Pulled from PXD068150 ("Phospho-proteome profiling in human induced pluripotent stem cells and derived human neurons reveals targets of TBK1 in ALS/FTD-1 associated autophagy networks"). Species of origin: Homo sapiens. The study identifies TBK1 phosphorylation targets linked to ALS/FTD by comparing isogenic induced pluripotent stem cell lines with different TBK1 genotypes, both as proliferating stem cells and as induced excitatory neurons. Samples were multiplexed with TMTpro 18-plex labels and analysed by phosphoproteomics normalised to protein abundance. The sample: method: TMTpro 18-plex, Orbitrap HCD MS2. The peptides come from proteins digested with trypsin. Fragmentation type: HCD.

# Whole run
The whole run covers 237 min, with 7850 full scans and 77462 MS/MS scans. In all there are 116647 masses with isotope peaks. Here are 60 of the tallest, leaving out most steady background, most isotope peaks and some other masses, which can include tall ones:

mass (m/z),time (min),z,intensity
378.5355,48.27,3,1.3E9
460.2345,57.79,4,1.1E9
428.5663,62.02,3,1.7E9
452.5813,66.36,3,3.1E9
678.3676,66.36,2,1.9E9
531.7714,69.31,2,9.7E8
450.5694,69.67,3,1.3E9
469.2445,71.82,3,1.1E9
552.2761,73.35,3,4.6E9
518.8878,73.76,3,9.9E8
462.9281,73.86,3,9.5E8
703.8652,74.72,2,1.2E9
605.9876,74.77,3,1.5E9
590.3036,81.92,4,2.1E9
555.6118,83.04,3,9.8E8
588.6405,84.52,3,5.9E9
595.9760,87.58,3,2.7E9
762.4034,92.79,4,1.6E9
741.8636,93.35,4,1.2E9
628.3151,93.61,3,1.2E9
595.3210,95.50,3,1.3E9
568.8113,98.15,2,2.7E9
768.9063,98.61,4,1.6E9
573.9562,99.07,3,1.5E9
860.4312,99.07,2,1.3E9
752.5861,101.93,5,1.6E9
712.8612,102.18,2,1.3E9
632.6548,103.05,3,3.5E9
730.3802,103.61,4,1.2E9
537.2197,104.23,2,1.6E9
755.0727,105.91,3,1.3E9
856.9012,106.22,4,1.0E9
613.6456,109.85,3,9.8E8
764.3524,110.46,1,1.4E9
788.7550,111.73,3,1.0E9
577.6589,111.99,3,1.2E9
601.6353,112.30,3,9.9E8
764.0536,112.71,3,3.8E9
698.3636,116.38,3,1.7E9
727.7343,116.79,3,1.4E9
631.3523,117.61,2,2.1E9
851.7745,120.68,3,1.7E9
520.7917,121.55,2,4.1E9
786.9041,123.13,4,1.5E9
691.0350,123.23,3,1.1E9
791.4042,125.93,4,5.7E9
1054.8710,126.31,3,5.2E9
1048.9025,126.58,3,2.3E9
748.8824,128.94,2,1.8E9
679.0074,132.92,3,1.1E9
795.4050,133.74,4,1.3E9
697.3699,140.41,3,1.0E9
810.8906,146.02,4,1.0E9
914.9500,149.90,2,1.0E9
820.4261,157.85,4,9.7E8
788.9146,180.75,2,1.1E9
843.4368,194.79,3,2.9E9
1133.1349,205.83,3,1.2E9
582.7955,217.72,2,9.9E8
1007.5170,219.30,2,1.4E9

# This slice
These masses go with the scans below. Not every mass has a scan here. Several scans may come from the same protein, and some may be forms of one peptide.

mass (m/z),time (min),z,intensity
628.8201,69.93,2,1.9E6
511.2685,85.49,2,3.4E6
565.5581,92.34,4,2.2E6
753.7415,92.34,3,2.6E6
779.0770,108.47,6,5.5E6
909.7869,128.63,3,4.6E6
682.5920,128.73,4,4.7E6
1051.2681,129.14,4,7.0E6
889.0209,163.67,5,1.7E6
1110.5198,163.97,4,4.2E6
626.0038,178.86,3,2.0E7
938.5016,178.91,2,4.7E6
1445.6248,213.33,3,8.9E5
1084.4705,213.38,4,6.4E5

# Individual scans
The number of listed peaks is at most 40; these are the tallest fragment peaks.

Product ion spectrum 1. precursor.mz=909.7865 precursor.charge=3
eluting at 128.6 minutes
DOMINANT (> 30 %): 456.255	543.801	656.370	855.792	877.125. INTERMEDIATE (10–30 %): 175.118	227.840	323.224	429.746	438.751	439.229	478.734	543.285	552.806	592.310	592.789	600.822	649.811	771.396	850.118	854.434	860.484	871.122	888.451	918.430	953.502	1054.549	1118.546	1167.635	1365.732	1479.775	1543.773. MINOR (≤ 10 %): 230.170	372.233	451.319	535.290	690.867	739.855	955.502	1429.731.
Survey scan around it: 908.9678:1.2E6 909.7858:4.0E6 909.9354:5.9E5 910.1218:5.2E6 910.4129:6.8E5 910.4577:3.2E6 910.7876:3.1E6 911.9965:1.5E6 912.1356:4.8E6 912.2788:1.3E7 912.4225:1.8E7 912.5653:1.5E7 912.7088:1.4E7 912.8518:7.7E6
Peptide call: [TMTpro]-RRGS[Phospho]DIDNPTLTVM[Oxidation]DISPPSR
ID confidence: very high, 99%
Alternatives: none found
From: Mitogen-activated protein kinase kinase kinase 2 (MAP3K2, Q9Y2U5)
Identified fragments:
m/z 175.118: y1
m/z 372.233: b4-H3PO4²⁺
m/z 429.746: b5-H3PO4²⁺
m/z 439.229: y4-NH3
m/z 456.255: y4
m/z 478.734: b5²⁺
m/z 543.285: y5
m/z 543.801: b7-H3PO4²⁺
m/z 592.789: b7²⁺
m/z 600.822: b8-H3PO4²⁺
m/z 649.811: b8²⁺
m/z 656.370: y6
m/z 739.855: b10-H2O²⁺
m/z 771.396: y7
m/z 854.434: y8-CH4SO
m/z 877.125: p-H3PO4³⁺
m/z 888.451: p-CH4SO³⁺
m/z 918.430: y8
m/z 953.502: y9-CH4SO
m/z 1054.549: y10-CH4SO
m/z 1118.546: y10
m/z 1167.635: y11-CH4SO
m/z 1365.732: y13-CH4SO
m/z 1429.731: y13
m/z 1479.775: y14-CH4SO
m/z 1543.773: y14

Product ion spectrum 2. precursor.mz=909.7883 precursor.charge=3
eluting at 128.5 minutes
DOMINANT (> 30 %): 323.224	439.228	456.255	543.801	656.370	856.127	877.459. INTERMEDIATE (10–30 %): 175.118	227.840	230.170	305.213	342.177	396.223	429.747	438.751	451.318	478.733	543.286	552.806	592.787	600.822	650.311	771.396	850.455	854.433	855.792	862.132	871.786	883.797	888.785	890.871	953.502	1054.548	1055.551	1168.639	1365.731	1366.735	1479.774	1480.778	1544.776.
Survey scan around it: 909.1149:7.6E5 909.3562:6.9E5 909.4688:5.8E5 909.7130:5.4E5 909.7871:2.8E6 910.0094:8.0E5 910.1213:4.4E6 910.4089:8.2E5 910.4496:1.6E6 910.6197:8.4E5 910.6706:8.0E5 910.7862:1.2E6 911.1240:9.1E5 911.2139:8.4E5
The same precursor as scan 1 and at about the same time. Recurring here: that scan's b5²⁺, b7²⁺, y1, y4, y5, y6 and y7.
Peptide call: [TMTpro]-RRGS[Phospho]DIDNPTLTVM[Oxidation]DISPPSR
ID confidence: high, 90%
Alternatives: none found
From: Mitogen-activated protein kinase kinase kinase 2 (MAP3K2, Q9Y2U5)
Identified fragments:
m/z 175.118: y1
m/z 305.213: cleaved tag
m/z 342.177: y3-NH3
m/z 429.747: b5-H3PO4²⁺
m/z 439.228: y4-NH3
m/z 456.255: y4
m/z 478.733: b5²⁺
m/z 543.286: y5
m/z 543.801: b7-H3PO4²⁺
m/z 592.787: b7²⁺
m/z 600.822: b8-H3PO4²⁺
m/z 656.370: y6
m/z 771.396: y7
m/z 854.433: y8-CH4SO
m/z 953.502: y9-CH4SO
m/z 1054.548: y10-CH4SO
m/z 1055.551: y10-CH4SO isotope
m/z 1365.731: y13-CH4SO
m/z 1366.735: y13-CH4SO isotope
m/z 1479.774: y14-CH4SO
m/z 1480.778: y14-CH4SO isotope

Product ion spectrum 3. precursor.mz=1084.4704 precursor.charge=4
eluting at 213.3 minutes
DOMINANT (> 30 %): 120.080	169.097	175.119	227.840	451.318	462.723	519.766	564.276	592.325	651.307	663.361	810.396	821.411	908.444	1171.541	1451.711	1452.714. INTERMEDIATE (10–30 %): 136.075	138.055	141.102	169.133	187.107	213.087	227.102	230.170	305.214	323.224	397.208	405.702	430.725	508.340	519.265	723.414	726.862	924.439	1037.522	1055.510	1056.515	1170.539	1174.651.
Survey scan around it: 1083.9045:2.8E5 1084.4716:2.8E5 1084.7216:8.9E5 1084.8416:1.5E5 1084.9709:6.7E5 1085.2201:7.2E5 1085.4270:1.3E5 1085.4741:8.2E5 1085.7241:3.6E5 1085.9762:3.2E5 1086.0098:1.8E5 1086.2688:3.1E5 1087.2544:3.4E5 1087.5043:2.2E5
Peptide call: [TMTpro]-TADAMNLS[Phospho]VDVESSQDGDSDEDTTPSLDFSGLSPYER
ID confidence: low, 60%
Alternatives: [TMTpro]-TADAMNLSVDVESSQDGDSDEDTT[Phospho]PSLDFSGLSPYER, very low, 10%; [TMTpro]-TADAMNLSVDVES[Phospho]SQDGDSDEDTTPSLDFSGLSPYER, very low, 5%
Positional isomers that this scan does not fully resolve.
From: WD repeat-containing protein 76 (WDR76, Q9H967), if the peptide is right
Identified fragments (first sequence):
m/z 120.080: Imm-F
m/z 136.075: Imm-Y
m/z 175.119: y1
m/z 305.214: cleaved tag
m/z 564.276: y4
m/z 592.325: b3
m/z 651.307: y5
m/z 663.361: b4
m/z 821.411: y7
m/z 908.444: b6
m/z 1055.510: y9
m/z 1056.515: y9 isotope
m/z 1170.539: y10
m/z 1171.541: y10 isotope

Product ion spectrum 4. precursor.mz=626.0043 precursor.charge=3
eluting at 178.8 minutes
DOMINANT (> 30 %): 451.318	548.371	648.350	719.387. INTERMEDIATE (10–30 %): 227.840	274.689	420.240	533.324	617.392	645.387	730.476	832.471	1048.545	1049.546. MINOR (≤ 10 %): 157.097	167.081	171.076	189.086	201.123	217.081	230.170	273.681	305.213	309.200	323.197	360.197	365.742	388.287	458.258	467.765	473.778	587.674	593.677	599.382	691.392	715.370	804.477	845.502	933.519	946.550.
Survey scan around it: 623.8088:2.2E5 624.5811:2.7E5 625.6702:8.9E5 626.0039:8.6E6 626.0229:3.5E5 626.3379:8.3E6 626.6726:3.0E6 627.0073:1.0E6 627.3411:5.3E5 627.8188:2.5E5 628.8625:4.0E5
Peptide call: [TMTpro]-DLDAITDIS[Phospho]PK[TMTpro]
ID confidence: very high, 99%
Alternatives: none found
From: Zinc finger protein with KRAB and SCAN domains 5 (ZKSCAN5, Q9Y2L8)
Identified fragments:
m/z 189.086: internal TD-CO
m/z 217.081: internal TD
m/z 274.689: y2²⁺
m/z 305.213: cleaved tag
m/z 309.200: y3-H3PO4²⁺
m/z 365.742: y4-H3PO4²⁺
m/z 420.240: b1
m/z 451.318: y1
m/z 473.778: y6-H3PO4²⁺
m/z 533.324: b2
m/z 548.371: y2
m/z 617.392: y3-H3PO4
m/z 648.350: b3
m/z 691.392: a4
m/z 715.370: y3
m/z 719.387: b4
m/z 730.476: y4-H3PO4
m/z 804.477: a5
m/z 832.471: b5
m/z 845.502: y5-H3PO4
m/z 933.519: b6
m/z 946.550: y6-H3PO4
m/z 1048.545: b7
m/z 1049.546: b7 isotope

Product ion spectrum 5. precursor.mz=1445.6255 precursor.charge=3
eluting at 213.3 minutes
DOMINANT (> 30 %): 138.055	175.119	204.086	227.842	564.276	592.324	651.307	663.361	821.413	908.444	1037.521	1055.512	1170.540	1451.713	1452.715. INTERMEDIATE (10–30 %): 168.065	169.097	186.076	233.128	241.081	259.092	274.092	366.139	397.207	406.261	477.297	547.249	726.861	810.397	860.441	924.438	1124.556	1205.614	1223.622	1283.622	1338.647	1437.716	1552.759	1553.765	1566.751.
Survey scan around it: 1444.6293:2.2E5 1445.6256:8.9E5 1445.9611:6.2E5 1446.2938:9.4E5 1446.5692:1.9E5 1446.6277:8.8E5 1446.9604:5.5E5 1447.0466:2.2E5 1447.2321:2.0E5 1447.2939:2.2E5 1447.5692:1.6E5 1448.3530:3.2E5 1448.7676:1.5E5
Peptide call: [TMTpro]-TADAMNLS[Phospho]VDVESSQDGDSDEDTTPSLDFSGLSPYER
ID confidence: moderate, 65%
Alternatives: [TMTpro]-TADAMNLSVDVES[Phospho]SQDGDSDEDTTPSLDFSGLSPYER, very low, 10%
Positional isomers that this scan does not fully resolve.
From: WD repeat-containing protein 76 (WDR76, Q9H967), if the peptide is right
Identified fragments (first sequence):
m/z 175.119: y1
m/z 406.261: b1
m/z 477.297: b2
m/z 547.249: y4-NH3
m/z 564.276: y4
m/z 592.324: b3
m/z 651.307: y5
m/z 663.361: b4
m/z 821.413: y7
m/z 908.444: b6
m/z 1055.512: y9
m/z 1170.540: y10
m/z 1283.622: y11

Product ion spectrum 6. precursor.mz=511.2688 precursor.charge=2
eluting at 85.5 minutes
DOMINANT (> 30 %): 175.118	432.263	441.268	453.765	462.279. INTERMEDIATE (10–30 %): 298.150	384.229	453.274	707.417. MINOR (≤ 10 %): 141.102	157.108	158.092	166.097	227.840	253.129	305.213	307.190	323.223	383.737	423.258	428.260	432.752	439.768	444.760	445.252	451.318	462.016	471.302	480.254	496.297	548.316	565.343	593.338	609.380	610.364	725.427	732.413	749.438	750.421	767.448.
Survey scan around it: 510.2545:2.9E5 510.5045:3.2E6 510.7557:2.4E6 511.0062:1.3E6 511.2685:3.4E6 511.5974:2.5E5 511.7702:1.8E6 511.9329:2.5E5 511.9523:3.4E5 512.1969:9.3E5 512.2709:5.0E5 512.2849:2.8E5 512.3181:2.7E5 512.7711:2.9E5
Peptide call: unassigned

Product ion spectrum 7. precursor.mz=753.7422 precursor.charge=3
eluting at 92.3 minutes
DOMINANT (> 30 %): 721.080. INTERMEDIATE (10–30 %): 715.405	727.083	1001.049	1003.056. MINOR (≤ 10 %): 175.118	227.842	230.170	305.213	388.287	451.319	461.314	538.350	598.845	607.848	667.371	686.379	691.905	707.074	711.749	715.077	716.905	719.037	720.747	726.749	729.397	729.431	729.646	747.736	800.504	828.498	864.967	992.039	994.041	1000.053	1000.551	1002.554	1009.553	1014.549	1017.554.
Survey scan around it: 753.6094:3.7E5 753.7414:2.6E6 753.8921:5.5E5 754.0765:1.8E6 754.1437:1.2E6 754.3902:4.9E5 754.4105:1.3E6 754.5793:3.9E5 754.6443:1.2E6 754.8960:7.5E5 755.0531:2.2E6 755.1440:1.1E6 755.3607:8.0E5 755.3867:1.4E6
Peptide call: [TMTpro]-RAQS[Phospho]VPRDEVAQSK[TMTpro]
ID confidence: high, 90%
Alternatives: none found
From: Ankyrin repeat domain-containing protein 6 (ANKRD6, Q9Y2G4)
Identified fragments:
m/z 305.213: cleaved tag
m/z 451.319: y1
m/z 461.314: b1
m/z 538.350: y2
m/z 598.845: b8-H3PO4²⁺
m/z 667.371: y9²⁺
m/z 716.905: y10²⁺
m/z 721.080: p-H3PO4³⁺
m/z 729.431: b4-H3PO4
m/z 747.736: p-H2O³⁺
m/z 828.498: b5-H3PO4

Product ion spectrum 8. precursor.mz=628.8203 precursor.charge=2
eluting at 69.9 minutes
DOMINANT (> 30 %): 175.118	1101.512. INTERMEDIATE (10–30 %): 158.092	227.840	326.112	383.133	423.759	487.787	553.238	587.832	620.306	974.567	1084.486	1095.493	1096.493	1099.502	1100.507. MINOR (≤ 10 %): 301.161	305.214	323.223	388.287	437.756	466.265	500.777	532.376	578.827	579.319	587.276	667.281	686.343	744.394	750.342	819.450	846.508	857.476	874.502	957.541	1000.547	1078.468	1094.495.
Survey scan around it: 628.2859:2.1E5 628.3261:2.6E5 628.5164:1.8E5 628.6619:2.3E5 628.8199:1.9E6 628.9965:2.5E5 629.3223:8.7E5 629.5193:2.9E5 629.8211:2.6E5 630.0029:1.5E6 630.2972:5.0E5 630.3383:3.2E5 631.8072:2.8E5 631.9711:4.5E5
Peptide call: [TMTpro]-RENGIGC[Trioxidation]R
ID confidence: high, 90%
Alternatives: none found
From: WD repeat-containing protein 76 (WDR76, Q9H967)
Identified fragments:
m/z 158.092: y1-NH3
m/z 175.118: y1
m/z 305.214: cleaved tag
m/z 326.112: y2
m/z 383.133: y3
m/z 437.756: b5²⁺
m/z 466.265: b6²⁺
m/z 553.238: y5
m/z 620.306: p-NH3²⁺
m/z 667.281: y6
m/z 744.394: b4-NH3
m/z 846.508: a5
m/z 857.476: b5-NH3
m/z 874.502: b5

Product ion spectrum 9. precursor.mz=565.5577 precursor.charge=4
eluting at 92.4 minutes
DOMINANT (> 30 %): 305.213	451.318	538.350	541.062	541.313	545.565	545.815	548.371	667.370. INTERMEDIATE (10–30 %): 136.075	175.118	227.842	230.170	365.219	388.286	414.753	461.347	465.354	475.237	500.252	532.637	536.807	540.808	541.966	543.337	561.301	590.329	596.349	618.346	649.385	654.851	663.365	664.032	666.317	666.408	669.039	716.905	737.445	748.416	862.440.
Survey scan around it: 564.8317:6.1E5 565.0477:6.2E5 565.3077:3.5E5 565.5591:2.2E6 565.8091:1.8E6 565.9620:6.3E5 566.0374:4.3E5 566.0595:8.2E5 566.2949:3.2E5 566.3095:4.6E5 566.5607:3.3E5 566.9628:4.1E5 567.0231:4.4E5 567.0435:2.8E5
Same neutral mass as scan 7, at another charge and at about the same time. The peaks in common include that scan's y1, y2, y9²⁺ and y10²⁺.
Peptide call: [TMTpro]-RAQS[Phospho]VPRDEVAQSK[TMTpro]
ID confidence: very high, 99%
Alternatives: none found
From: Ankyrin repeat domain-containing protein 6 (ANKRD6, Q9Y2G4)
Identified fragments:
m/z 305.213: cleaved tag
m/z 365.219: b4-H3PO4²⁺
m/z 414.753: b5-H3PO4²⁺
m/z 451.318: y1
m/z 475.237: b9³⁺
m/z 538.350: y2
m/z 541.062: p-H3PO4⁴⁺
m/z 541.313: p-H3PO4⁴⁺ isotope
m/z 561.301: p-NH3⁴⁺
m/z 649.385: y3-NH3
m/z 663.365: b9-H3PO4²⁺
m/z 666.408: y3
m/z 667.370: y9²⁺
m/z 716.905: y10²⁺
m/z 737.445: y4
m/z 748.416: b11-H3PO4²⁺

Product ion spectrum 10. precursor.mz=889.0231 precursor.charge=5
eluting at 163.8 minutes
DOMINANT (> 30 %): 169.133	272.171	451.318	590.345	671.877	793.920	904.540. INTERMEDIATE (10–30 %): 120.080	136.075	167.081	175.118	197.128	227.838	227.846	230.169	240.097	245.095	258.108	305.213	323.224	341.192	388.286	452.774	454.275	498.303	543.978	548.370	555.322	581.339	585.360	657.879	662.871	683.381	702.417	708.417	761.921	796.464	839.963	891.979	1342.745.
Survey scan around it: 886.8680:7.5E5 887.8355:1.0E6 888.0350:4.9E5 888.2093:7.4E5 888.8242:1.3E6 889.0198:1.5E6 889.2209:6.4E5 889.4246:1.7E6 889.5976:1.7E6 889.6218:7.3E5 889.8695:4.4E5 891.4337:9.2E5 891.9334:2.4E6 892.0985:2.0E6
Peptide call: [TMTpro]-EK[TMTpro]EPSYPM[Oxidation]PVQETQAPES[Phospho]PGENSEQALQTLS[Phospho]PR as its M+2 isotope
ID confidence: low, 60%
Alternatives: [TMTpro]-EK[TMTpro]EPSYPM[Oxidation]PVQETQAPESPGENS[Phospho]EQALQTLS[Phospho]PR as its M+2 isotope, very low, 15%; [TMTpro]-EK[TMTpro]EPSYPM[Oxidation]PVQET[Phospho]QAPESPGENSEQALQTLS[Phospho]PR as its M+2 isotope, very low, 5%
Positional isomers that this scan does not fully resolve.
From: Mitochondrial antiviral-signaling protein (MAVS, Q7Z434)
Identified fragments (first sequence):
m/z 136.075: Imm-Y
m/z 169.133: internal PV-CO
m/z 175.118: y1
m/z 197.128: internal PV
m/z 240.097: internal QE-H2O
m/z 245.095: internal PM[Oxidation]
m/z 258.108: internal QE
m/z 272.171: y2
m/z 305.213: cleaved tag
m/z 341.192: y3-H3PO4
m/z 454.275: y4-H3PO4
m/z 498.303: b3²⁺
m/z 555.322: y5-H3PO4
m/z 581.339: b5-H2O²⁺
m/z 590.345: b5²⁺
m/z 662.871: b6-H2O²⁺
m/z 671.877: b6²⁺
m/z 683.381: y6-H3PO4
m/z 793.920: b8²⁺
m/z 796.464: y7-H3PO4
m/z 891.979: b10²⁺
m/z 1342.745: b6

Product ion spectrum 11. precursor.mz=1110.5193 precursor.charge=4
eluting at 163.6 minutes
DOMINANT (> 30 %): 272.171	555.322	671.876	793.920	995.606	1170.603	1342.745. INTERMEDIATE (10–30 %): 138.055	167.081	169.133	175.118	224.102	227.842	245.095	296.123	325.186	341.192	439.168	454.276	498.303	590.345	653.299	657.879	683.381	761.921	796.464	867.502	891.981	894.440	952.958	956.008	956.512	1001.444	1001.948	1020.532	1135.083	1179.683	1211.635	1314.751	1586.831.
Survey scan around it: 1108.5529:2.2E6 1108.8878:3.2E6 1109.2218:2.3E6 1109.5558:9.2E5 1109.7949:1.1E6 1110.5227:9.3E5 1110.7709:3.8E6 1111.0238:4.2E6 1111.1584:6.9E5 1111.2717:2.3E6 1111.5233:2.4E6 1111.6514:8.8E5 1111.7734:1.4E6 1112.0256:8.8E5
Peptide call: [TMTpro]-EK[TMTpro]EPSYPM[Oxidation]PVQETQAPES[Phospho]PGENSEQALQTLS[Phospho]PR
ID confidence: high, 95%
Alternatives: none found
From: Mitochondrial antiviral-signaling protein (MAVS, Q7Z434)
Identified fragments:
m/z 175.118: y1
m/z 245.095: internal PM[Oxidation]
m/z 272.171: y2
m/z 325.186: internal PVQ
m/z 341.192: y3-H3PO4
m/z 439.168: y3
m/z 454.276: y4-H3PO4
m/z 498.303: b3²⁺
m/z 555.322: y5-H3PO4
m/z 590.345: b5²⁺
m/z 653.299: y5
m/z 671.876: b6²⁺
m/z 683.381: y6-H3PO4
m/z 793.920: b8²⁺
m/z 796.464: y7-H3PO4
m/z 867.502: y8-H3PO4
m/z 891.981: b10²⁺
m/z 894.440: y7
m/z 956.008: b11²⁺
m/z 956.512: b11²⁺ isotope
m/z 995.606: b3
m/z 1001.444: y18-H3PO4²⁺
m/z 1001.948: y18-H3PO4²⁺ isotope
m/z 1020.532: b12²⁺
m/z 1135.083: b14²⁺
m/z 1170.603: b15²⁺
m/z 1179.683: b5
m/z 1211.635: y11-H3PO4
m/z 1314.751: a6
m/z 1342.745: b6
m/z 1586.831: b8

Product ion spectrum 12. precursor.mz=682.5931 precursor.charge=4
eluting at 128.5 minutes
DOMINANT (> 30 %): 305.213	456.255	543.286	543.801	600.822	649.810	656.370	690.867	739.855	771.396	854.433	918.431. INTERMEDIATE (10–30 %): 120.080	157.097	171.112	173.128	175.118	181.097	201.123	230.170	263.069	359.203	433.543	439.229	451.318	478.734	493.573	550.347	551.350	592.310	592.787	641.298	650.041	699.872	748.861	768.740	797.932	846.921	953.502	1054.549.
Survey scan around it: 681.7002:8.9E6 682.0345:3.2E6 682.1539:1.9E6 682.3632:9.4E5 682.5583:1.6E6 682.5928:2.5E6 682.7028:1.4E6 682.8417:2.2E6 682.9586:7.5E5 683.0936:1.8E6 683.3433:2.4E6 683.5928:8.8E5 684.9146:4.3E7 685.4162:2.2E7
Same neutral mass as scan 2, in a different charge state and at about the same time. The peaks in common include that scan's b5²⁺, b7²⁺, y1, y4, y5, y6 and y7.
Peptide call: [TMTpro]-RRGS[Phospho]DIDNPTLTVM[Oxidation]DISPPSR
ID confidence: very high, 99%
Alternatives: none found
From: Mitogen-activated protein kinase kinase kinase 2 (MAP3K2, Q9Y2U5)
Identified fragments:
m/z 173.128: internal TV-CO
m/z 175.118: y1
m/z 201.123: internal TV
m/z 263.069: internal M[Oxidation]D
m/z 305.213: cleaved tag
m/z 359.203: y3
m/z 433.543: b8³⁺
m/z 439.229: y4-NH3
m/z 456.255: y4
m/z 478.734: b5²⁺
m/z 543.286: y5
m/z 543.801: b7-H3PO4²⁺
m/z 592.787: b7²⁺
m/z 600.822: b8-H3PO4²⁺
m/z 641.298: b8-NH3²⁺
m/z 649.810: b8²⁺
m/z 656.370: y6
m/z 699.872: b10-H3PO4²⁺
m/z 739.855: b10-H2O²⁺
m/z 748.861: b10²⁺
m/z 771.396: y7
m/z 846.921: b12-H2O²⁺
m/z 854.433: y8-CH4SO
m/z 918.431: y8
m/z 953.502: y9-CH4SO
m/z 1054.549: y10-CH4SO

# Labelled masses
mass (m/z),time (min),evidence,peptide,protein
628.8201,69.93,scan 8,[TMTpro]-RENGIGC[Trioxidation]R,WDR76
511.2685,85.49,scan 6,unknown,-
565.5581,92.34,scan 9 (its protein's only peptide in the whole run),[TMTpro]-RAQS[Phospho]VPRDEVAQSK[TMTpro],ANKRD6 (rests on one peptide)
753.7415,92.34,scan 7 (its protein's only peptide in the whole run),[TMTpro]-RAQS[Phospho]VPRDEVAQSK[TMTpro],ANKRD6 (rests on one peptide)
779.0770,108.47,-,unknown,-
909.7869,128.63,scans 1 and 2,[TMTpro]-RRGS[Phospho]DIDNPTLTVM[Oxidation]DISPPSR,MAP3K2
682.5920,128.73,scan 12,[TMTpro]-RRGS[Phospho]DIDNPTLTVM[Oxidation]DISPPSR,MAP3K2
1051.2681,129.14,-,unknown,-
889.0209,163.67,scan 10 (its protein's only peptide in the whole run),[TMTpro]-EK[TMTpro]EPSYPM[Oxidation]PVQETQAPES[Phospho]PGENSEQALQTLS[Phospho]PR as its M+2 isotope (site uncertain),MAVS (rests on one peptide)
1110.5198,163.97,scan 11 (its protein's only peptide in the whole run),[TMTpro]-EK[TMTpro]EPSYPM[Oxidation]PVQETQAPES[Phospho]PGENSEQALQTLS[Phospho]PR,MAVS (rests on one peptide)
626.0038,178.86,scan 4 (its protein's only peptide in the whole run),[TMTpro]-DLDAITDIS[Phospho]PK[TMTpro],ZKSCAN5 (rests on one peptide)
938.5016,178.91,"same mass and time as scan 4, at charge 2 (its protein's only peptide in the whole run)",[TMTpro]-DLDAITDIS[Phospho]PK[TMTpro],ZKSCAN5 (rests on one peptide)
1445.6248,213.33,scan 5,[TMTpro]-TADAMNLS[Phospho]VDVESSQDGDSDEDTTPSLDFSGLSPYER (uncertain),"WDR76, if the peptide is right"
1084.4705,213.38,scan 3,[TMTpro]-TADAMNLS[Phospho]VDVESSQDGDSDEDTTPSLDFSGLSPYER (uncertain),"WDR76, if the peptide is right"